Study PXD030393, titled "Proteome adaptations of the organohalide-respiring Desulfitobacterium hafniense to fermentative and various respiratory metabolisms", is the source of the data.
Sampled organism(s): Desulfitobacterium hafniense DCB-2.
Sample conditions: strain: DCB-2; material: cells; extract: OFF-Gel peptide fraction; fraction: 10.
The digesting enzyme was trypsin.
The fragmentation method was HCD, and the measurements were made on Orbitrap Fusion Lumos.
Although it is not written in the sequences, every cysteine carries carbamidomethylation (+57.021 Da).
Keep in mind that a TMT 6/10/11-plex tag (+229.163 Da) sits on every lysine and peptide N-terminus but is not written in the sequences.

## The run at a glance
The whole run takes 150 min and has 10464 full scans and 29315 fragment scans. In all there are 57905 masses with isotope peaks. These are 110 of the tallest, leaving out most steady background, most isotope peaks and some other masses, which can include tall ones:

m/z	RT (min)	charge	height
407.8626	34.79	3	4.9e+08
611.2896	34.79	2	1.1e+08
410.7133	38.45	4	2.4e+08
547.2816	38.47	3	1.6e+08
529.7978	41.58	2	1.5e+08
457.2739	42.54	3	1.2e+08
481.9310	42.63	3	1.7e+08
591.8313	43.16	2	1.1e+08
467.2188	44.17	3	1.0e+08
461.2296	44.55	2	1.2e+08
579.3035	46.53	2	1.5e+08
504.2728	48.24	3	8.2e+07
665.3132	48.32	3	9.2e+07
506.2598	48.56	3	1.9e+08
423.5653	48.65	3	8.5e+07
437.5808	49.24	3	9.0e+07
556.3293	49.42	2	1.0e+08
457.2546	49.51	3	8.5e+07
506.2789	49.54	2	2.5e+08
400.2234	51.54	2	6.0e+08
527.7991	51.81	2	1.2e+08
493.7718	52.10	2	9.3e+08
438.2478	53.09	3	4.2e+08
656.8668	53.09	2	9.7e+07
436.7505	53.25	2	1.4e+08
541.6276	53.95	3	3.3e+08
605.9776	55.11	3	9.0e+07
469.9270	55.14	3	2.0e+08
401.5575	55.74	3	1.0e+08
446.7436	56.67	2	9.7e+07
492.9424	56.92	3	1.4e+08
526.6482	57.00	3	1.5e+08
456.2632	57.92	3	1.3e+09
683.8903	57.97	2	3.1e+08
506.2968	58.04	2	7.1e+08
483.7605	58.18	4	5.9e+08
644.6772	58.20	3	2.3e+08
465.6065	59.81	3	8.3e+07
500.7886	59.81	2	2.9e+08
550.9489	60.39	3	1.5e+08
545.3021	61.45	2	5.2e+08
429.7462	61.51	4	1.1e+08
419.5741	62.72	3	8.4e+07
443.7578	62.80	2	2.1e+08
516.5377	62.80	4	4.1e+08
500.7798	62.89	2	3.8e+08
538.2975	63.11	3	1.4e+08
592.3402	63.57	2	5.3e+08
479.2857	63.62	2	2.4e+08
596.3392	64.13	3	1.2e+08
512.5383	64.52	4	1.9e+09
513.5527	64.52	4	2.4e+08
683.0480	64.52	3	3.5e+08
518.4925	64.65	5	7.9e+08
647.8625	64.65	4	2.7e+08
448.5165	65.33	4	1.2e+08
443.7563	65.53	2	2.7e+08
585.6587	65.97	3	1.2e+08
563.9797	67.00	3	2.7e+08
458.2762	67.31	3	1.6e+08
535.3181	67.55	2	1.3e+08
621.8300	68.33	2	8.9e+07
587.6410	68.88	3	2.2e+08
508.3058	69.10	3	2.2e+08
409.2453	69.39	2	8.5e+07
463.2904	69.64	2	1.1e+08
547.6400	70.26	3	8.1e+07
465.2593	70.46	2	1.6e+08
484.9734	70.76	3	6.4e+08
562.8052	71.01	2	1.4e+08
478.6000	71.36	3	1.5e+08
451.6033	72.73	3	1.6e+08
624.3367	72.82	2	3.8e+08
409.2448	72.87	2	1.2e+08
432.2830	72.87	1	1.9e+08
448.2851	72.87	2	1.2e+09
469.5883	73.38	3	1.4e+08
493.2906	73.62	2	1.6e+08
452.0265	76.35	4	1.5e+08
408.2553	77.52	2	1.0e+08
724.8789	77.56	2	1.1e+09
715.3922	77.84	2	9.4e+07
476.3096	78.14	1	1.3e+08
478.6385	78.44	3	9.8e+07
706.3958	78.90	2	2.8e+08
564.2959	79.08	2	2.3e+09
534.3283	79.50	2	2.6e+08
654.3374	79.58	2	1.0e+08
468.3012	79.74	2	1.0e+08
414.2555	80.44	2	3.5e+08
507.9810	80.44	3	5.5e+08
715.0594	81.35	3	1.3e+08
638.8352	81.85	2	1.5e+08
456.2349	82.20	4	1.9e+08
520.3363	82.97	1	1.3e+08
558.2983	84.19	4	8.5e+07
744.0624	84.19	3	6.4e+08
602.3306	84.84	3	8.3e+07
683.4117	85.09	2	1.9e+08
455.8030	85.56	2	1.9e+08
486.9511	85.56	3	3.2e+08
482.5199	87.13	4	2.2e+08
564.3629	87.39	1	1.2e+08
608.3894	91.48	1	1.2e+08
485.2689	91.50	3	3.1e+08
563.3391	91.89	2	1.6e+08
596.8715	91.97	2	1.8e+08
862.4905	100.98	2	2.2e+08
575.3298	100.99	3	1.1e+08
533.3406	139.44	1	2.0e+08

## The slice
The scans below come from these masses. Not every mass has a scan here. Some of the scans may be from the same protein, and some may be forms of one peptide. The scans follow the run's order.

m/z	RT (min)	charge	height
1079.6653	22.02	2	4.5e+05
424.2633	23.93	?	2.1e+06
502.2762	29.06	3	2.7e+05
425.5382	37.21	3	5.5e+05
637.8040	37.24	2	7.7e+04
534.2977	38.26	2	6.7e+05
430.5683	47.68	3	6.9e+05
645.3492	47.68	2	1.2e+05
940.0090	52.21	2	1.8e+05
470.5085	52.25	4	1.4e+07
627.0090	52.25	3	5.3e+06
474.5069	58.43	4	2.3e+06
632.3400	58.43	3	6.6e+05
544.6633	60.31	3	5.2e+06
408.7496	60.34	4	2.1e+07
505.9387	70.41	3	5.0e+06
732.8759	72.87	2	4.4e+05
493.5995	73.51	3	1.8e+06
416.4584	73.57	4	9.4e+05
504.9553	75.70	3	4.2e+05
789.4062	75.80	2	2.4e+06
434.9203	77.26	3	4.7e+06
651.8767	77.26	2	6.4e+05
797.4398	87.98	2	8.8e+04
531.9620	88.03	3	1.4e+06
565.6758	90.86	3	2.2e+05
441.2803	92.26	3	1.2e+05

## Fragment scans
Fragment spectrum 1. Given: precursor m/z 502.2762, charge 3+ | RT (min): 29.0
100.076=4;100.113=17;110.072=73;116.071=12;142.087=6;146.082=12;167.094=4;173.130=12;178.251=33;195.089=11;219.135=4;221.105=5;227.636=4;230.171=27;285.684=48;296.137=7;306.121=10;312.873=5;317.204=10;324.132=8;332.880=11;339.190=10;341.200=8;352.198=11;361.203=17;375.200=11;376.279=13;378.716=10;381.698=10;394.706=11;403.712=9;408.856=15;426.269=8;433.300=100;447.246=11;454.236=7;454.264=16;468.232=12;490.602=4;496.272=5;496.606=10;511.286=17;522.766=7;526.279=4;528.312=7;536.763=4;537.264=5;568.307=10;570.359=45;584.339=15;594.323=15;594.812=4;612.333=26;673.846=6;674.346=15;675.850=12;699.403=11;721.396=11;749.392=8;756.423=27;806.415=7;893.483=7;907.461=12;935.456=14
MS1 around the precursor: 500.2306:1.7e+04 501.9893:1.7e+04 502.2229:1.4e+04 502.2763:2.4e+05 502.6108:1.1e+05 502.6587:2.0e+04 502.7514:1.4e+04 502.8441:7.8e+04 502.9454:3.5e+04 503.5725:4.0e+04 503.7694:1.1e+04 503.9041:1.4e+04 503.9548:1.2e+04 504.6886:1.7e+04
Fragment annotation:
mz,ion
376.279,y(1) +K
433.300,y(2) +G
570.359,y(3) +H
285.684,y(3)^2+
699.403,y(4) +E
756.423,y(5) +G
378.716,y(5)^2+
893.483,y(6) +H
447.246,y(6)^2+
526.279,y(8)^2+ +GT
594.812,y(9)^2+ +H
317.204,b(1) +S
454.264,b(2) +H
227.636,b(2)^2+
511.286,b(3) +G
612.333,b(4) +T
749.392,b(5) +H
375.200,b(5)^2+
806.415,b(6) +G
403.712,b(6)^2+
935.456,b(7) +E
468.232,b(7)^2+
536.763,b(8)^2+ +H
341.200,y(4)-H2O^2+
594.323,b(4)-H2O
394.706,b(6)-H2O^2+
426.269,a(2)
584.339,a(4)
721.396,a(5)
907.461,a(7)
496.272,p-H2O^3+
167.094,int(HG-CO)
195.089,int(HG)
296.137,int(HGT)
306.121,int(HGE-H2O)
324.132,int(HGE)
110.072,imm(H)
230.171,whole tag
537.264,b(8)^2+ isotope
Assignment: SHGTHGEHGK
Assignment confidence: confident
Could also be: none in contention
Source protein: Pyruvate kinase (Dhaf_2755, B8FWG8)

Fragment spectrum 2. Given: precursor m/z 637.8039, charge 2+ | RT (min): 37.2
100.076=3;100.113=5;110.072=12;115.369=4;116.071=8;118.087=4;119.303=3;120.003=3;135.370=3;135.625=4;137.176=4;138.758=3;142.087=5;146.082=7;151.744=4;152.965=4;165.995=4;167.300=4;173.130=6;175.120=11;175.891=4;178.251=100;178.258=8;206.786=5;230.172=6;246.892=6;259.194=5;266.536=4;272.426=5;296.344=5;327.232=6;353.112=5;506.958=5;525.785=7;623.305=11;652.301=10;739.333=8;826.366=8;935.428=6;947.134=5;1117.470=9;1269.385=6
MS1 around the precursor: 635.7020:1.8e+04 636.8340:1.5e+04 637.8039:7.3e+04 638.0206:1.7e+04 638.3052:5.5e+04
Fragment annotation:
mz,ion
175.120,y(1) +R
623.305,y(5)
652.301,b(3) +CFD
739.333,b(4) +S
826.366,b(5) +S
110.072,imm(H)
230.172,whole tag
Assignment: CFDSSHHR
Assignment confidence: fairly confident
Could also be: none in contention
Source protein: Xylose isomerase domain protein TIM barrel (Dhaf_4027, B8FT21)

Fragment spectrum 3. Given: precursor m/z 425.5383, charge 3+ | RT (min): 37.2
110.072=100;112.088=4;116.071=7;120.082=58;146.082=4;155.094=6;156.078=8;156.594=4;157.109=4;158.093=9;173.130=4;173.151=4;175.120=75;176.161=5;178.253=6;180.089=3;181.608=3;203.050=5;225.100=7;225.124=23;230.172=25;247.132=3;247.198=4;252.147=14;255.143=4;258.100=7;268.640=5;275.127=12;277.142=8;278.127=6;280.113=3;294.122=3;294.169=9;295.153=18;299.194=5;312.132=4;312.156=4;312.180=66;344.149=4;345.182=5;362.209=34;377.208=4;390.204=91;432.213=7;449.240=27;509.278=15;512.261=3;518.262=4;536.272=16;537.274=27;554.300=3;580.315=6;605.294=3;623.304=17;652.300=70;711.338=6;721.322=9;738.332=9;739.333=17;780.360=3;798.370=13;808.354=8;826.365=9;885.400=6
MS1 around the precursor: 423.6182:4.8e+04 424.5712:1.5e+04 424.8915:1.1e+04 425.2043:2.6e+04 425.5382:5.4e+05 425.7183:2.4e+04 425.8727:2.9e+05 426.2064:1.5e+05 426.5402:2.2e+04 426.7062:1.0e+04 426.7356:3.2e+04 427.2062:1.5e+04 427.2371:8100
Same neutral mass as scan 2, in a different charge state and at about the same time. The peaks in common include scan 2's b(3), b(4), b(5), y(1) and y(5).
Fragment annotation:
mz,ion
175.120,y(1) +R
312.180,y(2) +H
156.594,y(2)^2+
449.240,y(3) +H
225.124,y(3)^2+
536.272,y(4) +S
268.640,y(4)^2+
623.304,y(5) +S
312.156,y(5)^2+
738.332,y(6) +D
885.400,y(7) +F
390.204,b(1) +C
537.274,b(2) +F
652.300,b(3) +D
739.333,b(4) +S
826.365,b(5) +S
157.109,y(1)-H2O
158.093,y(1)-NH3
294.169,y(2)-H2O
295.153,y(2)-NH3
432.213,y(3)-NH3
518.262,y(4)-H2O
605.294,y(5)-H2O
721.322,b(4)-H2O
808.354,b(5)-H2O
362.209,a(1)
509.278,a(2)
711.338,a(4)
798.370,a(5)
225.100,int(SH)
247.132,int(HH-CO)
275.127,int(HH)
294.122,int(SSH-H2O)
312.132,int(SSH)
110.072,imm(H)
112.088,imm(R-NH3)
120.082,imm(F)
230.172,whole tag
Assignment: CFDSSHHR
Assignment confidence: confident
Could also be: none in contention
Source protein: Xylose isomerase domain protein TIM barrel (Dhaf_4027, B8FT21)

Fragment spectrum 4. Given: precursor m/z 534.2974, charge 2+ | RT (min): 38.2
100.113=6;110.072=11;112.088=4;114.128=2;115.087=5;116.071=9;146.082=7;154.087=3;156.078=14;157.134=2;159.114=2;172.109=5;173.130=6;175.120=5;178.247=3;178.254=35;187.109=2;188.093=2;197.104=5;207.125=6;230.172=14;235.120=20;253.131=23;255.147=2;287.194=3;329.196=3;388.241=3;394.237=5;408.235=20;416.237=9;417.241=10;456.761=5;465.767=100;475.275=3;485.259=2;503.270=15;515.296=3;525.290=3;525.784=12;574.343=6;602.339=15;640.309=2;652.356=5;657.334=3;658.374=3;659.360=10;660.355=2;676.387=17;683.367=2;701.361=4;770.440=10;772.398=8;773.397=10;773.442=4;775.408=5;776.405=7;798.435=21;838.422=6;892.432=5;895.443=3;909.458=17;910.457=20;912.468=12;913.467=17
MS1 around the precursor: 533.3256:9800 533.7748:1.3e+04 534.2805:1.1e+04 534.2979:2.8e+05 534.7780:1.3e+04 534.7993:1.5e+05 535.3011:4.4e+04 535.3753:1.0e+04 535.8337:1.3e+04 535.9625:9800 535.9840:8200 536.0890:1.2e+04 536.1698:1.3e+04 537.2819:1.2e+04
Fragment annotation:
mz,ion
156.078,y(1) +H
253.131,y(2) +P
652.356,y(6)
287.194,b(1) +G
416.237,b(2) +E
503.270,b(3) +S
602.339,b(4) +V
659.360,b(5) +G
408.235,b(6)^2+ +R
456.761,b(7)^2+ +P
235.120,y(2)-H2O
485.259,b(3)-H2O
798.435,b(6)-NH3
388.241,a(2)
475.275,a(3)
574.343,a(4)
525.290,p-H2O^2+
525.784,p-NH3^2+
110.072,imm(H)
112.088,imm(R-NH3)
230.172,whole tag
Assignment: GESVGRPH
Assignment confidence: confident
Could also be: none in contention
Source protein: PHP domain protein (Dhaf_3099, B8G061)

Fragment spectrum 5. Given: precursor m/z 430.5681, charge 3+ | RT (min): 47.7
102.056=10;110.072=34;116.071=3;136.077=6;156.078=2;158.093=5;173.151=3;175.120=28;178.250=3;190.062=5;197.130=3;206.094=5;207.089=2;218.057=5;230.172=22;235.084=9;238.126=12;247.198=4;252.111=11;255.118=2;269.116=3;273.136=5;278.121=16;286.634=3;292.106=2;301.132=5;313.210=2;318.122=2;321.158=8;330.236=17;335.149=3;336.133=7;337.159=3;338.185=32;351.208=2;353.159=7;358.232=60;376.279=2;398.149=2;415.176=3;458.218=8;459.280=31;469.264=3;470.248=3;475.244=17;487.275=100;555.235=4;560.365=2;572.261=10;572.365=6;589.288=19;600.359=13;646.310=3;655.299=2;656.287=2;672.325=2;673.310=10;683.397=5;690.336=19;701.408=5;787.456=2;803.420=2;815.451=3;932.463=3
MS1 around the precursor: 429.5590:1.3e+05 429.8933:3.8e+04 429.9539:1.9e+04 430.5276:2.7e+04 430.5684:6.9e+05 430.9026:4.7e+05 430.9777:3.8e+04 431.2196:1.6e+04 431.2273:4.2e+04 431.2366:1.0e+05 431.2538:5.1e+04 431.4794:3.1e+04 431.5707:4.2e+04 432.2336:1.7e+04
Fragment annotation:
mz,ion
175.120,y(1) +R
338.185,y(2) +Y
475.244,y(3) +H
238.126,y(3)^2+
589.288,y(4) +N
690.336,y(5) +T
803.420,y(6) +I
932.463,y(7) +E
358.232,b(1) +Q
487.275,b(2) +E
600.359,b(3) +I
701.408,b(4) +T
815.451,b(5) +N
158.093,y(1)-NH3
321.158,y(2)-NH3
458.218,y(3)-NH3
572.261,y(4)-NH3
286.634,y(4)-NH3^2+
672.325,y(5)-H2O
673.310,y(5)-NH3
337.159,y(5)-NH3^2+
469.264,b(2)-H2O
470.248,b(2)-NH3
683.397,b(4)-H2O
330.236,a(1)
459.280,a(2)
572.365,a(3)
787.456,a(5)
252.111,int(NH)
273.136,int(HY-CO)
301.132,int(HY)
335.149,int(TNH-H2O)
353.159,int(TNH)
415.176,int(NHY)
102.056,imm(E)
110.072,imm(H)
136.077,imm(Y)
230.172,whole tag
Assignment: QEITNHYR
Assignment confidence: confident
Could also be: none in contention
Source protein: Ig domain protein group 2 domain protein (Dhaf_3550, B8FQA7)

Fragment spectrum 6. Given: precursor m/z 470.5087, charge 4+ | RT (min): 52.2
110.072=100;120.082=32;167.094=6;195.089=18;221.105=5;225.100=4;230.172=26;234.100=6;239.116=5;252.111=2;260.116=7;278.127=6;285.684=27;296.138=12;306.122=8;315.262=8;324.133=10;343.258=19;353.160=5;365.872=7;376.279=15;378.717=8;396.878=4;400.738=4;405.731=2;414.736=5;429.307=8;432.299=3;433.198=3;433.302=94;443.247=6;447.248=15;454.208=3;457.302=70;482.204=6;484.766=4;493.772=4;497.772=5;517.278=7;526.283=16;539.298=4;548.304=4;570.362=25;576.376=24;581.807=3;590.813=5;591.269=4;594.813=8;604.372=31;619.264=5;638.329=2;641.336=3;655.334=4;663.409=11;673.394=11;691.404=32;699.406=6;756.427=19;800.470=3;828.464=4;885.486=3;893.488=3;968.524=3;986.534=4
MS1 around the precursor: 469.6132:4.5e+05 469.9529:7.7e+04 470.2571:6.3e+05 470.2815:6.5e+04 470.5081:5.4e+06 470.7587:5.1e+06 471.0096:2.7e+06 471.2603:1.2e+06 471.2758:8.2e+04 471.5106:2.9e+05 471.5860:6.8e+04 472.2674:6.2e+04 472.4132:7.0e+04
Relative to scan 1, the neutral mass is about 374.20 Da heavier. Recurring here: that scan's y(3)^2+, y(4), y(5), y(5)^2+, y(6), y(6)^2+, y(8)^2+ and y(9)^2+. Moved by the same mass, divided by the ion's charge: scan 1's b(1) to 691.404 (b(4) here), b(2) to 828.464 (b(5) here), b(2)^2+ to 414.736 (b(5)^2+ here), b(3) to 885.486 (b(6) here), b(4) to 986.534 (b(7) here).
Fragment annotation:
mz,ion
376.279,y(1) +K
433.302,y(2) +G
570.362,y(3) +H
285.684,y(3)^2+
699.406,y(4) +E
756.427,y(5) +G
378.717,y(5)^2+
893.488,y(6) +H
447.248,y(6)^2+
497.772,y(7)^2+ +T
526.283,y(8)^2+ +G
594.813,y(9)^2+ +H
396.878,y(9)^3+
638.329,y(10)^2+ +S
343.258,b(1) +L
457.302,b(2) +N
604.372,b(3) +F
691.404,b(4) +S
828.464,b(5) +H
414.736,b(5)^2+
885.486,b(6) +G
443.247,b(6)^2+
986.534,b(7) +T
493.772,b(7)^2+
590.813,b(9)^2+ +HG
655.334,b(10)^2+ +E
517.278,y(8)-H2O^2+
673.394,b(4)-H2O
405.731,b(5)-H2O^2+
968.524,b(7)-H2O
484.766,b(7)-H2O^2+
581.807,b(9)-H2O^2+
315.262,a(1)
429.307,a(2)
576.376,a(3)
663.409,a(4)
800.470,a(5)
167.094,int(HG-CO)
195.089,int(HG)
221.105,int(TH-H2O)
225.100,int(SH)
239.116,int(TH)
278.127,int(HGT-H2O)
296.138,int(HGT)
306.122,int(HGE-H2O)
324.133,int(HGE)
353.160,int(GTHG)
433.198,int(HGTH)
110.072,imm(H)
120.082,imm(F)
230.172,whole tag
Assignment: LNFSHGTHGEHGK
Assignment confidence: confident
Could also be: none in contention
Source protein: Pyruvate kinase (Dhaf_2755, B8FWG8)

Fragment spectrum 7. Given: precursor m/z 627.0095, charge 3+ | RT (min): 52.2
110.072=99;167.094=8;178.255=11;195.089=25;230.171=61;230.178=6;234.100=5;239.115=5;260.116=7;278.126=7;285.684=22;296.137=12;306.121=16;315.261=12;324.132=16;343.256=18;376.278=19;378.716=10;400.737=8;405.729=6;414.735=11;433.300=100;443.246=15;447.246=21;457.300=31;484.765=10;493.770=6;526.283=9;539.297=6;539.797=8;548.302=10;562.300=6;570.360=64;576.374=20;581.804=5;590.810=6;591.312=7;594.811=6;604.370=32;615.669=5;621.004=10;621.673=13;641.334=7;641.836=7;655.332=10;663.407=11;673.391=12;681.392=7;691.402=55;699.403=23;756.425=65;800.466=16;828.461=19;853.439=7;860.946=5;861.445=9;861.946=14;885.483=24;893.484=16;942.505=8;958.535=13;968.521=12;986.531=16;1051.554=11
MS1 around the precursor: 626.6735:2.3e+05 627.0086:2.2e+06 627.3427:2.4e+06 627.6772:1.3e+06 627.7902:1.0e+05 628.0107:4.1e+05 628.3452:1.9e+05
Same neutral mass as scan 6, in a different charge state and at about the same time. Recurring here: that scan's y(3)^2+, y(4), y(5), y(5)^2+, y(6), y(6)^2+, y(8)^2+ and y(9)^2+.
Fragment annotation:
mz,ion
376.278,y(1) +K
433.300,y(2) +G
570.360,y(3) +H
285.684,y(3)^2+
699.403,y(4) +E
756.425,y(5) +G
378.716,y(5)^2+
893.484,y(6) +H
447.246,y(6)^2+
1051.554,y(8) +GT
526.283,y(8)^2+
594.811,y(9)^2+ +H
343.256,b(1) +L
457.300,b(2) +N
604.370,b(3) +F
691.402,b(4) +S
828.461,b(5) +H
414.735,b(5)^2+
885.483,b(6) +G
443.246,b(6)^2+
986.531,b(7) +T
493.770,b(7)^2+
562.300,b(8)^2+ +H
590.810,b(9)^2+ +G
655.332,b(10)^2+ +E
681.392,y(4)-H2O
673.391,b(4)-H2O
405.729,b(5)-H2O^2+
968.521,b(7)-H2O
484.765,b(7)-H2O^2+
581.804,b(9)-H2O^2+
315.261,a(1)
576.374,a(3)
663.407,a(4)
800.466,a(5)
958.535,a(7)
621.004,p-H2O^3+
167.094,int(HG-CO)
195.089,int(HG)
239.115,int(TH)
278.126,int(HGT-H2O)
296.137,int(HGT)
306.121,int(HGE-H2O)
324.132,int(HGE)
110.072,imm(H)
230.171,whole tag
591.312,b(9)^2+ isotope
Assignment: LNFSHGTHGEHGK
Assignment confidence: confident
Could also be: none in contention
Source protein: Pyruvate kinase (Dhaf_2755, B8FWG8)

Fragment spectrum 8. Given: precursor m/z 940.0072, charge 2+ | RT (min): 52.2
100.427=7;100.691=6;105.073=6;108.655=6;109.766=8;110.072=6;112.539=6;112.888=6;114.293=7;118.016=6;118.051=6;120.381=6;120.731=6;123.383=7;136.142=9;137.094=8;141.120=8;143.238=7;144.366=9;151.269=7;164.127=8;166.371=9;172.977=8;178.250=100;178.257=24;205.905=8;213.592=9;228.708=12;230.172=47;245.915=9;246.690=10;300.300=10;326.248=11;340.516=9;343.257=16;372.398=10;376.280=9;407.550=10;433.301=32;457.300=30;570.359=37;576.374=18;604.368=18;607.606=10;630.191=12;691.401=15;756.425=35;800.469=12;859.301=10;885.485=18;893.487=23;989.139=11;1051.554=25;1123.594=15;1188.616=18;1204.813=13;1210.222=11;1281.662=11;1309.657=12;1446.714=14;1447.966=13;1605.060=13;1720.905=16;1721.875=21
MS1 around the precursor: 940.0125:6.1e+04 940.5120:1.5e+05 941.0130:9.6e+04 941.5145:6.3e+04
Same neutral mass as scan 6, in a different charge state and at about the same time. Recurring here: that scan's b(3), b(4), b(6), y(1), y(2), y(3), y(5) and y(6).
Fragment annotation:
mz,ion
376.280,y(1) +K
433.301,y(2) +G
570.359,y(3) +H
756.425,y(5) +GE
893.487,y(6) +H
1051.554,y(8) +GT
1188.616,y(9) +H
343.257,b(1) +L
457.300,b(2) +N
604.368,b(3) +F
691.401,b(4) +S
885.485,b(6) +HG
1123.594,b(8) +TH
1309.657,b(10) +GE
1446.714,b(11) +H
576.374,a(3)
1281.662,a(10)
110.072,imm(H)
230.172,whole tag
Assignment: LNFSHGTHGEHGK
Assignment confidence: confident
Could also be: none in contention
Source protein: Pyruvate kinase (Dhaf_2755, B8FWG8)

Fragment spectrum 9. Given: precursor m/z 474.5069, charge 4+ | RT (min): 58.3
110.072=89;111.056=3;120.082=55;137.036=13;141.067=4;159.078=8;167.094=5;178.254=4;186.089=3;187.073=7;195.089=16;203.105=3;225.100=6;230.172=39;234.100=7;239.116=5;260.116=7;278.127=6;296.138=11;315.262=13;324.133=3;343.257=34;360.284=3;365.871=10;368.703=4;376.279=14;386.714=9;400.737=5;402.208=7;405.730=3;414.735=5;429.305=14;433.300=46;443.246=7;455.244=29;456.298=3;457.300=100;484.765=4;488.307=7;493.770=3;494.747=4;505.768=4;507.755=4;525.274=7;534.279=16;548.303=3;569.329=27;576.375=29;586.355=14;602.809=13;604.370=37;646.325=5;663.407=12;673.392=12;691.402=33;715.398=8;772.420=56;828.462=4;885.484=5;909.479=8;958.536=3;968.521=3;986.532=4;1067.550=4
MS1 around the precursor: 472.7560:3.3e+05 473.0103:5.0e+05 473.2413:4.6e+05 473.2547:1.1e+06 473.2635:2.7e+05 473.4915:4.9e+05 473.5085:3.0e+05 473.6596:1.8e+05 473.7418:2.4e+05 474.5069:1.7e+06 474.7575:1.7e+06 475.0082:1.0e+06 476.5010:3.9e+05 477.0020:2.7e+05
Compared with scan 7, this peptide measures about 15.99 Da heavier. Shared peaks include scan 7's b(5), b(5)^2+, b(6), b(6)^2+, b(7), b(7)^2+, y(1) and y(2). Shifted by that mass, divided by the ion's charge: scan 7's y(3) to 586.355, y(4) to 715.398, y(5) to 772.420, y(5)^2+ to 386.714, y(6) to 909.479.
Fragment annotation:
mz,ion
376.279,y(1) +K
433.300,y(2) +G
586.355,y(3) +H[Oxidation]
715.398,y(4) +E
772.420,y(5) +G
386.714,y(5)^2+
909.479,y(6) +H
455.244,y(6)^2+
505.768,y(7)^2+ +T
1067.550,y(8) +G
534.279,y(8)^2+
602.809,y(9)^2+ +H
402.208,y(9)^3+
646.325,y(10)^2+ +S
343.257,b(1) +L
457.300,b(2) +N
604.370,b(3) +F
691.402,b(4) +S
828.462,b(5) +H
414.735,b(5)^2+
885.484,b(6) +G
443.246,b(6)^2+
986.532,b(7) +T
493.770,b(7)^2+
569.329,y(3)-NH3
525.274,y(8)-H2O^2+
673.392,b(4)-H2O
405.730,b(5)-H2O^2+
968.521,b(7)-H2O
484.765,b(7)-H2O^2+
315.262,a(1)
429.305,a(2)
576.375,a(3)
663.407,a(4)
958.536,a(7)
141.067,int(GT-H2O)
159.078,int(GT)
167.094,int(HG-CO)
187.073,int(GE)
195.089,int(HG)
225.100,int(SH)
239.116,int(TH)
278.127,int(HGT-H2O)
296.138,int(HGT)
324.133,int(HGE)
110.072,imm(H)
120.082,imm(F)
230.172,whole tag
Assignment: LNFSHGTHGEH[Oxidation]GK
Assignment confidence: leaning
Could also be: none in contention
Source protein: Pyruvate kinase (Dhaf_2755, B8FWG8), if the peptide is right

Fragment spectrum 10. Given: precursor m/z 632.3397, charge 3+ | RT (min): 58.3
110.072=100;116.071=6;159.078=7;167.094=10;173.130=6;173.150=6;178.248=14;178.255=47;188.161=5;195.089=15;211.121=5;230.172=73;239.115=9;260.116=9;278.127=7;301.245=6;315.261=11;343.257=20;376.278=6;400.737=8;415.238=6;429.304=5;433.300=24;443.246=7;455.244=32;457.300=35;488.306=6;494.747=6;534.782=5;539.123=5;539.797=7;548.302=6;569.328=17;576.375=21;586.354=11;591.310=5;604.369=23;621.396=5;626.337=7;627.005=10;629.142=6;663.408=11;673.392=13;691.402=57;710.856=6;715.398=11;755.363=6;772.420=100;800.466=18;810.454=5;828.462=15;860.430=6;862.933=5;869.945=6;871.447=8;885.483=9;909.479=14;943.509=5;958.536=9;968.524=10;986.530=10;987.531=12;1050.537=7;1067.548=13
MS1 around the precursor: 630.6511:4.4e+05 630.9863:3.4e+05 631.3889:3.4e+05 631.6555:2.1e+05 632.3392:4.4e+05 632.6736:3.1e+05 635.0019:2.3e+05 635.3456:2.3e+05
Compared with scan 7, the neutral mass is about 15.99 Da heavier. The peaks in common include that scan's b(3), b(4), b(5), b(6), b(6)^2+, b(7), y(1) and y(2). Moved by the same mass, divided by the ion's charge: scan 7's y(3) to 586.354, y(4) to 715.398, y(5) to 772.420, y(6) to 909.479, y(6)^2+ to 455.244.
Fragment annotation:
mz,ion
376.278,y(1) +K
433.300,y(2) +G
586.354,y(3) +H[Oxidation]
715.398,y(4) +E
772.420,y(5) +G
909.479,y(6) +H
455.244,y(6)^2+
1067.548,y(8) +GT
343.257,b(1) +L
457.300,b(2) +N
604.369,b(3) +F
691.402,b(4) +S
828.462,b(5) +H
885.483,b(6) +G
443.246,b(6)^2+
986.530,b(7) +T
569.328,y(3)-NH3
710.856,y(11)-H2O^2+
673.392,b(4)-H2O
810.454,b(5)-H2O
968.524,b(7)-H2O
315.261,a(1)
429.304,a(2)
576.375,a(3)
663.408,a(4)
800.466,a(5)
958.536,a(7)
626.337,p-H2O^3+
159.078,int(GT)
167.094,int(HG-CO)
195.089,int(HG)
211.121,int(TH-CO)
239.115,int(TH)
110.072,imm(H)
230.172,whole tag
987.531,b(7) isotope
Assignment: LNFSHGTHGEH[Oxidation]GK
Assignment confidence: leaning
Could also be: none in contention
Source protein: Pyruvate kinase (Dhaf_2755, B8FWG8), if the peptide is right

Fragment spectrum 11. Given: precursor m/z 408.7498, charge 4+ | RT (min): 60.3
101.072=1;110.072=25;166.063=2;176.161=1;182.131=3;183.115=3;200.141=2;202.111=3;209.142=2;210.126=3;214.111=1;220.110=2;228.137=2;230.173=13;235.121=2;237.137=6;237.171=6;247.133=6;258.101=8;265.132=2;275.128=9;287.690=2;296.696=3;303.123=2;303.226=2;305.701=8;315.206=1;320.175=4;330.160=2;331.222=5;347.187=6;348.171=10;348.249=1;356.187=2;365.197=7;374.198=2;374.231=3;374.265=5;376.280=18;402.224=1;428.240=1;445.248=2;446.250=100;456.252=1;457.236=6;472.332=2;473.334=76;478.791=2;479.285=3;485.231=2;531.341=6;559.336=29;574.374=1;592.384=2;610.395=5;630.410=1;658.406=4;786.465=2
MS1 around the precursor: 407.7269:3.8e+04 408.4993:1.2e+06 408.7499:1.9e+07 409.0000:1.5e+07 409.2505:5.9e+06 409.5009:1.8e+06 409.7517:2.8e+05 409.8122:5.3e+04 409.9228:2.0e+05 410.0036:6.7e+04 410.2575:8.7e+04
Fragment annotation:
mz,ion
376.280,y(1) +K
473.334,y(2) +P
237.171,y(2)^2+
610.395,y(3) +H
305.701,y(3)^2+
374.231,y(4)^2+ +H
331.222,b(1) +T
446.250,b(2) +D
559.336,b(3) +L
658.406,b(4) +V
786.465,b(5) +Q
592.384,y(3)-H2O
479.285,y(6)-NH3^2+
428.240,b(2)-H2O
303.226,a(1)
531.341,a(3)
630.410,a(4)
200.141,int(VQ-CO)
209.142,int(VH-CO)
228.137,int(VQ)
235.121,int(HP)
237.137,int(VH)
247.133,int(HH-CO)
275.128,int(HH)
365.197,int(QVH)
374.198,int(VHH)
456.252,int(DLVQ)
101.072,imm(Q)
110.072,imm(H)
230.173,whole tag
Assignment: TDLVQVHHPK
Assignment confidence: confident
Could also be: none in contention
Source protein: ABC transporter related (Dhaf_3252, B8G1L8)

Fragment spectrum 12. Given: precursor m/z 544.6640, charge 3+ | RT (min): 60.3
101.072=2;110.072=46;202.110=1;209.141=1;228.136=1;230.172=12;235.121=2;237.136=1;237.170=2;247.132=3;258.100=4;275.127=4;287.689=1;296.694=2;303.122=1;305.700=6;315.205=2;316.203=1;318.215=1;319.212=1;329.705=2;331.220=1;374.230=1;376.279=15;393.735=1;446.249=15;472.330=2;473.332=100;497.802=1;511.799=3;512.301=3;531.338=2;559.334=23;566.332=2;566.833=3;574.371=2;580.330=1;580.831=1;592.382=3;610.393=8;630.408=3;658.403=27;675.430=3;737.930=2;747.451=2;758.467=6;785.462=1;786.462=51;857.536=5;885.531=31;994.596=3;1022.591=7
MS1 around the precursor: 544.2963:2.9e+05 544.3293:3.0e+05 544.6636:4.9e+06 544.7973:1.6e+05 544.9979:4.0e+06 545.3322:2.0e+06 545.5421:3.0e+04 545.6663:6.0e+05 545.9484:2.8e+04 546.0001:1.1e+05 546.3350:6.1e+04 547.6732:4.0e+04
The same neutral mass as scan 11, in a different charge state and at about the same time. Recurring here: scan 11's b(4), b(5), y(1), y(2), y(2)^2+, y(3), y(3)^2+ and y(4)^2+.
Fragment annotation:
mz,ion
376.279,y(1) +K
473.332,y(2) +P
237.170,y(2)^2+
610.393,y(3) +H
305.700,y(3)^2+
747.451,y(4) +H
374.230,y(4)^2+
331.220,b(1) +T
446.249,b(2) +D
559.334,b(3) +L
658.403,b(4) +V
786.462,b(5) +Q
885.531,b(6) +V
1022.591,b(7) +H
511.799,b(7)^2+
580.330,b(8)^2+ +H
592.382,y(3)-H2O
531.338,a(3)
630.408,a(4)
758.467,a(5)
857.536,a(6)
994.596,a(7)
209.141,int(VH-CO)
228.136,int(VQ)
235.121,int(HP)
237.136,int(VH)
247.132,int(HH-CO)
275.127,int(HH)
101.072,imm(Q)
110.072,imm(H)
230.172,whole tag
512.301,b(7)^2+ isotope
580.831,b(8)^2+ isotope
Assignment: TDLVQVHHPK
Assignment confidence: confident
Could also be: none in contention
Source protein: ABC transporter related (Dhaf_3252, B8G1L8)

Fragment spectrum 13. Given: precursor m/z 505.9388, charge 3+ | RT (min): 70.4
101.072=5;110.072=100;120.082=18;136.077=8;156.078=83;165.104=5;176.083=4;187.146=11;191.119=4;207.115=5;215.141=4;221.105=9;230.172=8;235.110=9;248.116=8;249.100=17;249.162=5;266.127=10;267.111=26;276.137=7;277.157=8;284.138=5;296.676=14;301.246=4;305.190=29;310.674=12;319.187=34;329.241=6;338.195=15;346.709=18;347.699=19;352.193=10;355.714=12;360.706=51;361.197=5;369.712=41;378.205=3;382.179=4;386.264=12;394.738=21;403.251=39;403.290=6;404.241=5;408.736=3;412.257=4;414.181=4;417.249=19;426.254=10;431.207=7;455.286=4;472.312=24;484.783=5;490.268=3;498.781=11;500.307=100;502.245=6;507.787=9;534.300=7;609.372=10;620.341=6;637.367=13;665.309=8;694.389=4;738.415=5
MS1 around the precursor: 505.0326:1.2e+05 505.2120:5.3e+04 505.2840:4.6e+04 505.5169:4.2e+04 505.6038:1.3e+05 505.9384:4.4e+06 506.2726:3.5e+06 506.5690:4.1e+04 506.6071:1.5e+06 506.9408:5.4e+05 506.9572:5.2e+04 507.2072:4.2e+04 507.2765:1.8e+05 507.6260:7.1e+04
Fragment annotation: none made
Assignment: not identified

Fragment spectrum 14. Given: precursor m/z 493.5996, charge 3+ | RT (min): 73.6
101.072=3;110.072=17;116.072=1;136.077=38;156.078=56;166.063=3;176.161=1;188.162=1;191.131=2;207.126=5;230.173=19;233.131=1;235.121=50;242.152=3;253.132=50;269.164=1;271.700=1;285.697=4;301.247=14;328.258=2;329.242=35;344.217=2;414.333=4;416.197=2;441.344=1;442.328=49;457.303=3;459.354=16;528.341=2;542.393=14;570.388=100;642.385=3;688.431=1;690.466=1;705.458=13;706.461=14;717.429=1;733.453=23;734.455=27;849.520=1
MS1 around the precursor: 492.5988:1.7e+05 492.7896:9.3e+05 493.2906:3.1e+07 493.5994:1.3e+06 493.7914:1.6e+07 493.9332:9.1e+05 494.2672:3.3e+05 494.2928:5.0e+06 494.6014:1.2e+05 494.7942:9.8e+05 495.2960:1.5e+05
Fragment annotation:
mz,ion
269.164,y(2) +HI
344.217,b(1) +N
457.303,b(2) +L
528.341,b(3) +A
642.385,b(4) +N
110.072,imm(H)
230.173,whole tag
Assignment: NLANLACSHHI
Assignment confidence: fairly confident
Could also be: none in contention
Source protein: PHP domain protein (Dhaf_3099, B8G061)

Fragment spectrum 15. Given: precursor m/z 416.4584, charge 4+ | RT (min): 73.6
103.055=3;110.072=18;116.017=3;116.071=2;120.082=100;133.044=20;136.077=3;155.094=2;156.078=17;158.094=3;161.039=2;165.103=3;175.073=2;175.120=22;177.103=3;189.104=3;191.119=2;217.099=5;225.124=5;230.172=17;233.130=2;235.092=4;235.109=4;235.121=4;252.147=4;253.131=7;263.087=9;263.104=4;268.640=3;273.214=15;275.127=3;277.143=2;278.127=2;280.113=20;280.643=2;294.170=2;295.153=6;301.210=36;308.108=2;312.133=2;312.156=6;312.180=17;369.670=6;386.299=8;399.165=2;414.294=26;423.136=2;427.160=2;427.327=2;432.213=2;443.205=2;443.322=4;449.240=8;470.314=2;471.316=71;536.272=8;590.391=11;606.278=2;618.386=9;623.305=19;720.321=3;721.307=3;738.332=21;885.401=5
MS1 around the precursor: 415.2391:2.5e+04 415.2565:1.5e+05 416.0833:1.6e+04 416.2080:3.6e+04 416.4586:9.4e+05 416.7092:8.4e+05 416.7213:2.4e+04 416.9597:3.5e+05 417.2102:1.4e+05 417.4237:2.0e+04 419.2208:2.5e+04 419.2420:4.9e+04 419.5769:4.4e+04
Against scan 3, this peptide measures about 388.21 Da heavier. Recurring here: scan 3's y(3), y(3)^2+, y(4), y(4)^2+, y(5), y(5)^2+, y(6) and y(7).
Fragment annotation:
mz,ion
175.120,y(1) +R
312.180,y(2) +H
449.240,y(3) +H
225.124,y(3)^2+
536.272,y(4) +S
268.640,y(4)^2+
623.305,y(5) +S
312.156,y(5)^2+
738.332,y(6) +D
369.670,y(6)^2+
885.401,y(7) +F
443.205,y(7)^2+
301.210,b(1) +A
414.294,b(2) +L
471.316,b(3) +G
618.386,b(4) +F
158.094,y(1)-NH3
294.170,y(2)-H2O
295.153,y(2)-NH3
432.213,y(3)-NH3
606.278,y(5)-NH3
720.321,y(6)-H2O
721.307,y(6)-NH3
273.214,a(1)
386.299,a(2)
443.322,a(3)
590.391,a(4)
175.073,int(SS)
235.109,int(FD-CO)
263.104,int(FD)
275.127,int(HH)
280.113,int(FC-CO)
308.108,int(FC)
312.133,int(SSH)
423.136,int(CFD)
427.160,int(DSSH)
110.072,imm(H)
120.082,imm(F)
133.044,imm(C(cam))
230.172,whole tag
Assignment: ALGFCFDSSHHR
Assignment confidence: confident
Could also be: none in contention
Source protein: Xylose isomerase domain protein TIM barrel (Dhaf_4027, B8FT21)

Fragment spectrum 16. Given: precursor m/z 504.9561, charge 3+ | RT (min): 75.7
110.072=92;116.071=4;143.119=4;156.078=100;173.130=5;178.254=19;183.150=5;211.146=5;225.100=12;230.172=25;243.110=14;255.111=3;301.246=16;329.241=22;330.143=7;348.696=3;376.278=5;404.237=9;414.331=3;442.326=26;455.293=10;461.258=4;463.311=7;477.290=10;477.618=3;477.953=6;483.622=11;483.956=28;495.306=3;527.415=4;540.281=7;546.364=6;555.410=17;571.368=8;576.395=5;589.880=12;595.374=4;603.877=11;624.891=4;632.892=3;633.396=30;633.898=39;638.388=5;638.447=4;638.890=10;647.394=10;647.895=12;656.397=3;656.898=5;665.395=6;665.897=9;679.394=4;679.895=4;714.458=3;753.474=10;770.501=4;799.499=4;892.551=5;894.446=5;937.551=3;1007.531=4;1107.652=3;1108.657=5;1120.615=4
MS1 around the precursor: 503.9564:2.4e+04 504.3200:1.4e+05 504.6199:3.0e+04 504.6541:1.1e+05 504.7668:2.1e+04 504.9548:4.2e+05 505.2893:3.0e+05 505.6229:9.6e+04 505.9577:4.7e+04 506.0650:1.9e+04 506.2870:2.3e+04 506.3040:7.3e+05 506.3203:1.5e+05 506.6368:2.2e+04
Fragment annotation:
mz,ion
156.078,y(1) +H
243.110,y(2) +S
330.143,y(3) +S
540.281,y(5) +PL
348.696,y(6)^2+ +R
329.241,b(1) +V
442.326,b(2) +L
555.410,b(3) +L
679.394,b(10)^2+
225.100,y(2)-H2O
894.446,y(8)-CH4SO
1007.531,y(9)-CH4SO
1120.615,y(10)-CH4SO
638.447,b(4)-CH4SO
753.474,b(5)-CH4SO
301.246,a(1)
414.331,a(2)
527.415,a(3)
483.622,p-CH4SO^3+
183.150,int(PL-CO)
211.146,int(PL)
110.072,imm(H)
230.172,whole tag
679.895,b(10)^2+ isotope
Assignment: VLLM[Oxidation]DRPLSSH
Assignment confidence: confident
Could also be: none in contention
Source protein: ABC transporter related (Dhaf_3252, B8G1L8)

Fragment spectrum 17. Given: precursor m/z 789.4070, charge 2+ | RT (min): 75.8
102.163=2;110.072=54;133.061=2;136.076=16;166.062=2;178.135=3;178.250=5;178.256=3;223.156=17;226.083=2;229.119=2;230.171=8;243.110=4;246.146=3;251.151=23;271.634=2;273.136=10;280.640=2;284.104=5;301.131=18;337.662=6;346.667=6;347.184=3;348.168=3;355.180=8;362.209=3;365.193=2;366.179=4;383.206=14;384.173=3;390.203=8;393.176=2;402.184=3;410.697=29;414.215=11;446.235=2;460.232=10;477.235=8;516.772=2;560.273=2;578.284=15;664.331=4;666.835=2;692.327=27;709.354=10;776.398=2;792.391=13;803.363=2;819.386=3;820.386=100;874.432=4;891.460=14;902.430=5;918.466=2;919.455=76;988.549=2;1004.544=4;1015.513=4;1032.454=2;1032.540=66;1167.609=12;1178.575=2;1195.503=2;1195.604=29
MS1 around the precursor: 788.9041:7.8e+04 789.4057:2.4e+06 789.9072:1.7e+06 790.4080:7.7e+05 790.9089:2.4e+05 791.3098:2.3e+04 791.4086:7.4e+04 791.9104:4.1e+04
Fragment annotation:
mz,ion
133.061,y(1) +N
246.146,y(2) +L
383.206,y(3) +H
390.203,b(1) +C
477.235,b(2) +S
578.284,b(3) +T
692.327,b(4) +N
820.386,b(5) +Q
919.455,b(6) +V
1032.540,b(7) +L
1195.604,b(8) +Y
666.835,b(9)^2+ +H
229.119,y(2)-NH3
365.193,y(3)-H2O
366.179,y(3)-NH3
560.273,b(3)-H2O
803.363,b(5)-NH3
902.430,b(6)-NH3
1015.513,b(7)-NH3
1178.575,b(8)-NH3
362.209,a(1)
664.331,a(4)
792.391,a(5)
891.460,a(6)
1004.544,a(7)
1167.609,a(8)
223.156,int(HL-CO)
243.110,int(NQ)
251.151,int(HL)
273.136,int(YH-CO)
301.131,int(YH)
414.215,int(LYH)
110.072,imm(H)
136.076,imm(Y)
230.171,whole tag
Assignment: CSTNQVLYHLN
Assignment confidence: confident
Could also be: none in contention
Source protein: Aldo/keto reductase (Dhaf_2893, B8FYJ3)

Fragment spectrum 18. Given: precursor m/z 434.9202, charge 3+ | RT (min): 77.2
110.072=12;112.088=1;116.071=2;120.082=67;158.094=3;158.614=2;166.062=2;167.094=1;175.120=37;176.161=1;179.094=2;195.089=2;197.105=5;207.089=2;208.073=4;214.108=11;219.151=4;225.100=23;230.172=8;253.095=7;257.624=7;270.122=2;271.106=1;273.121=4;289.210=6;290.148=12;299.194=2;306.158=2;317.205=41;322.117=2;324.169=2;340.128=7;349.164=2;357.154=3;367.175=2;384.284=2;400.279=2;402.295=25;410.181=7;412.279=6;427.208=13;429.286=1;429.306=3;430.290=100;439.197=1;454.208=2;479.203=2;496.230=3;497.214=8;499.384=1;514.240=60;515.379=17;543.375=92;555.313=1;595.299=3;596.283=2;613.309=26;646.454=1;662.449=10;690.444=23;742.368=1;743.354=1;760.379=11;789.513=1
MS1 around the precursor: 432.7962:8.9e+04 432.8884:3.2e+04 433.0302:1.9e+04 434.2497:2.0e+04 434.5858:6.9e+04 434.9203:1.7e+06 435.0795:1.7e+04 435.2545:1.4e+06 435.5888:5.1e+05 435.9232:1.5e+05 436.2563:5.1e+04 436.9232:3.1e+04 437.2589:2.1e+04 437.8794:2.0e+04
Fragment annotation:
mz,ion
175.120,y(1) +R
290.148,y(2) +D
427.208,y(3) +H
214.108,y(3)^2+
514.240,y(4) +S
257.624,y(4)^2+
613.309,y(5) +V
760.379,y(6) +F
317.205,b(1) +S
430.290,b(2) +L
543.375,b(3) +L
690.444,b(4) +F
789.513,b(5) +V
158.094,y(1)-NH3
273.121,y(2)-NH3
410.181,y(3)-NH3
496.230,y(4)-H2O
497.214,y(4)-NH3
595.299,y(5)-H2O
596.283,y(5)-NH3
742.368,y(6)-H2O
743.354,y(6)-NH3
412.279,b(2)-H2O
289.210,a(1)
402.295,a(2)
515.379,a(3)
662.449,a(4)
197.105,int(SH-CO)
207.089,int(SH-H2O)
225.100,int(SH)
253.095,int(HD)
306.158,int(VSH-H2O)
322.117,int(SHD-H2O)
324.169,int(VSH)
340.128,int(SHD)
439.197,int(VSHD)
110.072,imm(H)
112.088,imm(R-NH3)
120.082,imm(F)
230.172,whole tag
Assignment: SLLFVSHDR
Assignment confidence: confident
Could also be: none in contention
Source protein: ABC transporter related (Dhaf_1085, B8FZS1)

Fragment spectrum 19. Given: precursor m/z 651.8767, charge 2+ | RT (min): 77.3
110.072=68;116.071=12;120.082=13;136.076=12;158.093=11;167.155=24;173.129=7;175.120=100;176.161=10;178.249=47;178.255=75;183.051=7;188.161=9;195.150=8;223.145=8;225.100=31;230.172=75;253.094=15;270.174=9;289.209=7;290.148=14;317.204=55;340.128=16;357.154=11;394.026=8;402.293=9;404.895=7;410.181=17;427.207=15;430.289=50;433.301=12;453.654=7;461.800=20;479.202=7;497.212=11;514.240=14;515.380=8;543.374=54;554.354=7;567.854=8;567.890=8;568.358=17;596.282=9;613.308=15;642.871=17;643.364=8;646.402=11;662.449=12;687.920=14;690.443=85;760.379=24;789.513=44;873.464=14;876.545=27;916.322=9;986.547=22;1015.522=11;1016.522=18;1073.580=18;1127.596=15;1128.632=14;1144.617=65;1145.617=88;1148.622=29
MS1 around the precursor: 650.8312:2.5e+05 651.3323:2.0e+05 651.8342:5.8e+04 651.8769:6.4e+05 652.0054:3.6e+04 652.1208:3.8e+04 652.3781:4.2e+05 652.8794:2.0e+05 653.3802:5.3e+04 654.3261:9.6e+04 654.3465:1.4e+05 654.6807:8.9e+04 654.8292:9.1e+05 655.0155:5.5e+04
The same neutral mass as scan 18, in a different charge state and at about the same time. The peaks in common include scan 18's b(4), b(5), y(1), y(2), y(3), y(4), y(5) and y(6).
Fragment annotation:
mz,ion
175.120,y(1) +R
290.148,y(2) +D
427.207,y(3) +H
514.240,y(4) +S
613.308,y(5) +V
760.379,y(6) +F
873.464,y(7) +L
986.547,y(8) +L
317.204,b(1) +S
430.289,b(2) +L
543.374,b(3) +L
690.443,b(4) +F
789.513,b(5) +V
876.545,b(6) +S
1128.632,b(8) +HD
158.093,y(1)-NH3
410.181,y(3)-NH3
497.212,y(4)-NH3
596.282,y(5)-NH3
289.209,a(1)
402.293,a(2)
515.380,a(3)
662.449,a(4)
642.871,p-H2O^2+
643.364,p-NH3^2+
225.100,int(SH)
253.094,int(HD)
340.128,int(SHD)
110.072,imm(H)
120.082,imm(F)
230.172,whole tag
Assignment: SLLFVSHDR
Assignment confidence: confident
Could also be: none in contention
Source protein: ABC transporter related (Dhaf_1085, B8FZS1)

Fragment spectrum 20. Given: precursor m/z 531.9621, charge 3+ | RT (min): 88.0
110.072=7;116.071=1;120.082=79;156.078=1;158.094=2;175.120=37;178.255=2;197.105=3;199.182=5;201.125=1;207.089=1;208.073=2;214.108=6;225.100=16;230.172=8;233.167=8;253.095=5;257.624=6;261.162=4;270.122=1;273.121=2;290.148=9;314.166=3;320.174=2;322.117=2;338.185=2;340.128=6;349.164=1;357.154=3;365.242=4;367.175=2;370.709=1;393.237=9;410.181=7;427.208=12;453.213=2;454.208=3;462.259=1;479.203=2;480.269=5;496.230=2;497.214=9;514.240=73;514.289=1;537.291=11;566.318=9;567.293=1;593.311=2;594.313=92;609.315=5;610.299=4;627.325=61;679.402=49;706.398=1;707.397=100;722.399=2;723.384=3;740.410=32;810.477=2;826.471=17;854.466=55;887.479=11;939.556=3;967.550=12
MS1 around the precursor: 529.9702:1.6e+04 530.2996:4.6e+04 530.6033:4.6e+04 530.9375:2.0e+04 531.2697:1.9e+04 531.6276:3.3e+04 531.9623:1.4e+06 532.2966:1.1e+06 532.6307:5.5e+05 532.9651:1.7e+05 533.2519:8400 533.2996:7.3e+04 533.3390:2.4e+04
Fragment annotation:
mz,ion
175.120,y(1) +R
290.148,y(2) +D
427.208,y(3) +H
214.108,y(3)^2+
514.240,y(4) +S
257.624,y(4)^2+
627.325,y(5) +I
314.166,y(5)^2+
740.410,y(6) +L
370.709,y(6)^2+
887.479,y(7) +F
393.237,b(1) +Y
480.269,b(2) +S
537.291,b(3) +G
594.313,b(4) +G
707.397,b(5) +L
854.466,b(6) +F
967.550,b(7) +L
158.094,y(1)-NH3
273.121,y(2)-NH3
410.181,y(3)-NH3
496.230,y(4)-H2O
497.214,y(4)-NH3
609.315,y(5)-H2O
610.299,y(5)-NH3
722.399,y(6)-H2O
723.384,y(6)-NH3
462.259,b(2)-H2O
365.242,a(1)
566.318,a(4)
679.402,a(5)
826.471,a(6)
939.556,a(7)
197.105,int(SH-CO)
201.125,int(IS)
207.089,int(SH-H2O)
225.100,int(SH)
233.167,int(LF-CO)
253.095,int(HD)
261.162,int(LF)
320.174,int(ISH-H2O)
322.117,int(SHD-H2O)
338.185,int(ISH)
340.128,int(SHD)
453.213,int(ISHD)
110.072,imm(H)
120.082,imm(F)
230.172,whole tag
Assignment: YSGGLFLISHDR
Assignment confidence: confident
Could also be: none in contention
Source protein: ABC transporter related (Dhaf_1085, B8FZS1)

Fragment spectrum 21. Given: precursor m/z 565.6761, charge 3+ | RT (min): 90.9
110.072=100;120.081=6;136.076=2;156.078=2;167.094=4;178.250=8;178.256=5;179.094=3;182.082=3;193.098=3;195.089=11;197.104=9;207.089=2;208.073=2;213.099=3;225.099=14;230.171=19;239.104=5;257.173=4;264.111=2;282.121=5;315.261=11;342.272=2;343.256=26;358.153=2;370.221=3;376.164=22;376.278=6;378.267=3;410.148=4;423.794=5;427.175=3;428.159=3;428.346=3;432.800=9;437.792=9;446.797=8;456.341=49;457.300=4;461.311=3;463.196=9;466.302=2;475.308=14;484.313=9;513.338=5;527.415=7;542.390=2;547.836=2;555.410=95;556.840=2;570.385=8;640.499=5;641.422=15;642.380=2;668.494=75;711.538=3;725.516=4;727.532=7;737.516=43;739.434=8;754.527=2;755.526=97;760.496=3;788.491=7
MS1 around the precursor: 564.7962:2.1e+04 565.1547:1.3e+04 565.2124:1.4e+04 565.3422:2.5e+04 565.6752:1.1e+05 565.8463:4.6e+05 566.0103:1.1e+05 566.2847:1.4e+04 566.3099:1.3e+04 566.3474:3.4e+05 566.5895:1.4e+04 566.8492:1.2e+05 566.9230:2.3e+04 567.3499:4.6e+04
Fragment annotation:
mz,ion
376.278,y(1) +K
513.338,y(2) +H
257.173,y(2)^2+
642.380,y(3) +Q[Deamidated]
739.434,y(4) +P
370.221,y(4)^2+
343.256,b(1) +I
457.300,b(2) +N
570.385,b(3) +L
641.422,b(4) +A
788.491,b(5) +F
315.261,a(1)
542.390,a(3)
760.496,a(5)
110.072,imm(H)
120.081,imm(F)
230.171,whole tag
Assignment: INLAFPAPQ[Deamidated]HK
Assignment confidence: fairly confident
Could also be: none in contention
Source protein: Aldo/keto reductase (Dhaf_2893, B8FYJ3)

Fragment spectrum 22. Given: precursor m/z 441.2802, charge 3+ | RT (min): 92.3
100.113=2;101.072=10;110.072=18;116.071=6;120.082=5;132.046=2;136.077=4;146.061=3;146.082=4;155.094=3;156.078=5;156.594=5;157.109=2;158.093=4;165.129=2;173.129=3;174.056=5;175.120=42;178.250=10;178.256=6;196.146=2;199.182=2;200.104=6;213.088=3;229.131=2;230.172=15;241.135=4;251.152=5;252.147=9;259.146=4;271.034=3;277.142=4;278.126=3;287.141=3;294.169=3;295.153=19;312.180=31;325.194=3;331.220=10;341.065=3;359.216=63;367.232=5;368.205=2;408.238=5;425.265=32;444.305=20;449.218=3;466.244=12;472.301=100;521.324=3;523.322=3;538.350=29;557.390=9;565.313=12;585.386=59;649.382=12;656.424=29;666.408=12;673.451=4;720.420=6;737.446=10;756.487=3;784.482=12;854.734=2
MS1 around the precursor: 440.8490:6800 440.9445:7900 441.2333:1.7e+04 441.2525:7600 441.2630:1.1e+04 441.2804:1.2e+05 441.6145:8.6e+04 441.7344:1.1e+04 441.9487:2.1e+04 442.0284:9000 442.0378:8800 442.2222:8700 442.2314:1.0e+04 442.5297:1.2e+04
Fragment annotation:
mz,ion
175.120,y(1) +R
312.180,y(2) +H
156.594,y(2)^2+
425.265,y(3) +I
538.350,y(4) +L
666.408,y(5) +Q
737.446,y(6) +A
359.216,b(1) +E
472.301,b(2) +L
585.386,b(3) +I
656.424,b(4) +A
784.482,b(5) +Q
157.109,y(1)-H2O
158.093,y(1)-NH3
294.169,y(2)-H2O
295.153,y(2)-NH3
408.238,y(3)-NH3
521.324,y(4)-NH3
649.382,y(5)-NH3
325.194,y(5)-NH3^2+
720.420,y(6)-NH3
331.220,a(1)
444.305,a(2)
557.390,a(3)
756.487,a(5)
200.104,int(AQ)
251.152,int(IH)
101.072,imm(Q)
110.072,imm(H)
230.172,whole tag
Assignment: ELIAQLIHR
Assignment confidence: confident
Could also be: none in contention
Source protein: HTH-type transcriptional regulatory protein TyrR (Dhaf_4639, B8FXN8)

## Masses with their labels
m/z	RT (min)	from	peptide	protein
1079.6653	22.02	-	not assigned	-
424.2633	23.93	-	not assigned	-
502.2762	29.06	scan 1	SHGTHGEHGK	Pyruvate kinase (B8FWG8)
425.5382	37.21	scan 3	CFDSSHHR	Xylose isomerase domain protein TIM barrel (B8FT21)
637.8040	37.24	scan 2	CFDSSHHR	Xylose isomerase domain protein TIM barrel (B8FT21)
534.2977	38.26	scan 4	GESVGRPH	PHP domain protein (B8G061)
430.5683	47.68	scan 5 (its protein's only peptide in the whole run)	QEITNHYR	Ig domain protein group 2 domain protein (B8FQA7) (rests on one peptide)
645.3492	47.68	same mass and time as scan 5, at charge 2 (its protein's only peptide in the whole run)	QEITNHYR	Ig domain protein group 2 domain protein (B8FQA7) (rests on one peptide)
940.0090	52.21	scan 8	LNFSHGTHGEHGK	Pyruvate kinase (B8FWG8)
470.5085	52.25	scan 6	LNFSHGTHGEHGK	Pyruvate kinase (B8FWG8)
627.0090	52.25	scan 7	LNFSHGTHGEHGK	Pyruvate kinase (B8FWG8)
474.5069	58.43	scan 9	LNFSHGTHGEH[Oxidation]GK (uncertain)	Pyruvate kinase (B8FWG8), if the peptide is right
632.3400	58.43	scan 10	LNFSHGTHGEH[Oxidation]GK (uncertain)	Pyruvate kinase (B8FWG8), if the peptide is right
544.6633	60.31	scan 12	TDLVQVHHPK	ABC transporter related (B8G1L8)
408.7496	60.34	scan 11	TDLVQVHHPK	ABC transporter related (B8G1L8)
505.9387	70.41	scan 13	not assigned	-
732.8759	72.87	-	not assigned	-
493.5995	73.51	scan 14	NLANLACSHHI	PHP domain protein (B8G061)
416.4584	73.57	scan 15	ALGFCFDSSHHR	Xylose isomerase domain protein TIM barrel (B8FT21)
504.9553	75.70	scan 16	VLLM[Oxidation]DRPLSSH	ABC transporter related (B8G1L8)
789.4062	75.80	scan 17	CSTNQVLYHLN	Aldo/keto reductase (B8FYJ3)
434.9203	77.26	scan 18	SLLFVSHDR	ABC transporter related (B8FZS1)
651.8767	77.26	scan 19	SLLFVSHDR	ABC transporter related (B8FZS1)
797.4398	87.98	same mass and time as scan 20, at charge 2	YSGGLFLISHDR	ABC transporter related (B8FZS1)
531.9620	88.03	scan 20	YSGGLFLISHDR	ABC transporter related (B8FZS1)
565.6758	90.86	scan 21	INLAFPAPQ[Deamidated]HK	Aldo/keto reductase (B8FYJ3)
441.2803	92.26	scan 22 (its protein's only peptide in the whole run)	ELIAQLIHR	HTH-type transcriptional regulatory protein TyrR (B8FXN8) (rests on one peptide)

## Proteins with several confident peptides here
- Scans 1, 6, 7 and 8: 2 peptides of Pyruvate kinase (Dhaf_2755, B8FWG8). These scans cover residues 33-45 of its 577 residues. Scans 9 and 10 may belong here too.
- Scans 2, 3 and 15: 2 peptides of Xylose isomerase domain protein TIM barrel (Dhaf_4027, B8FT21). These scans cover residues 163-174 of its 275 residues.
- Scans 4 and 14: 2 peptides of PHP domain protein (Dhaf_3099, B8G061). These scans cover residues 135-142 and 276-286 of its 286 residues.
- Scans 11, 12 and 16: 2 peptides of ABC transporter related (Dhaf_3252, B8G1L8). These scans cover residues 60-70 and 239-248 of its 259 residues.
- Scans 17 and 21: 2 peptides of Aldo/keto reductase (Dhaf_2893, B8FYJ3). These scans cover residues 166-176 and 273-283 of its 289 residues.
- Scans 18, 19 and 20: 2 peptides of ABC transporter related (Dhaf_1085, B8FZS1). These scans cover residues 127-138 and 433-441 of its 534 residues.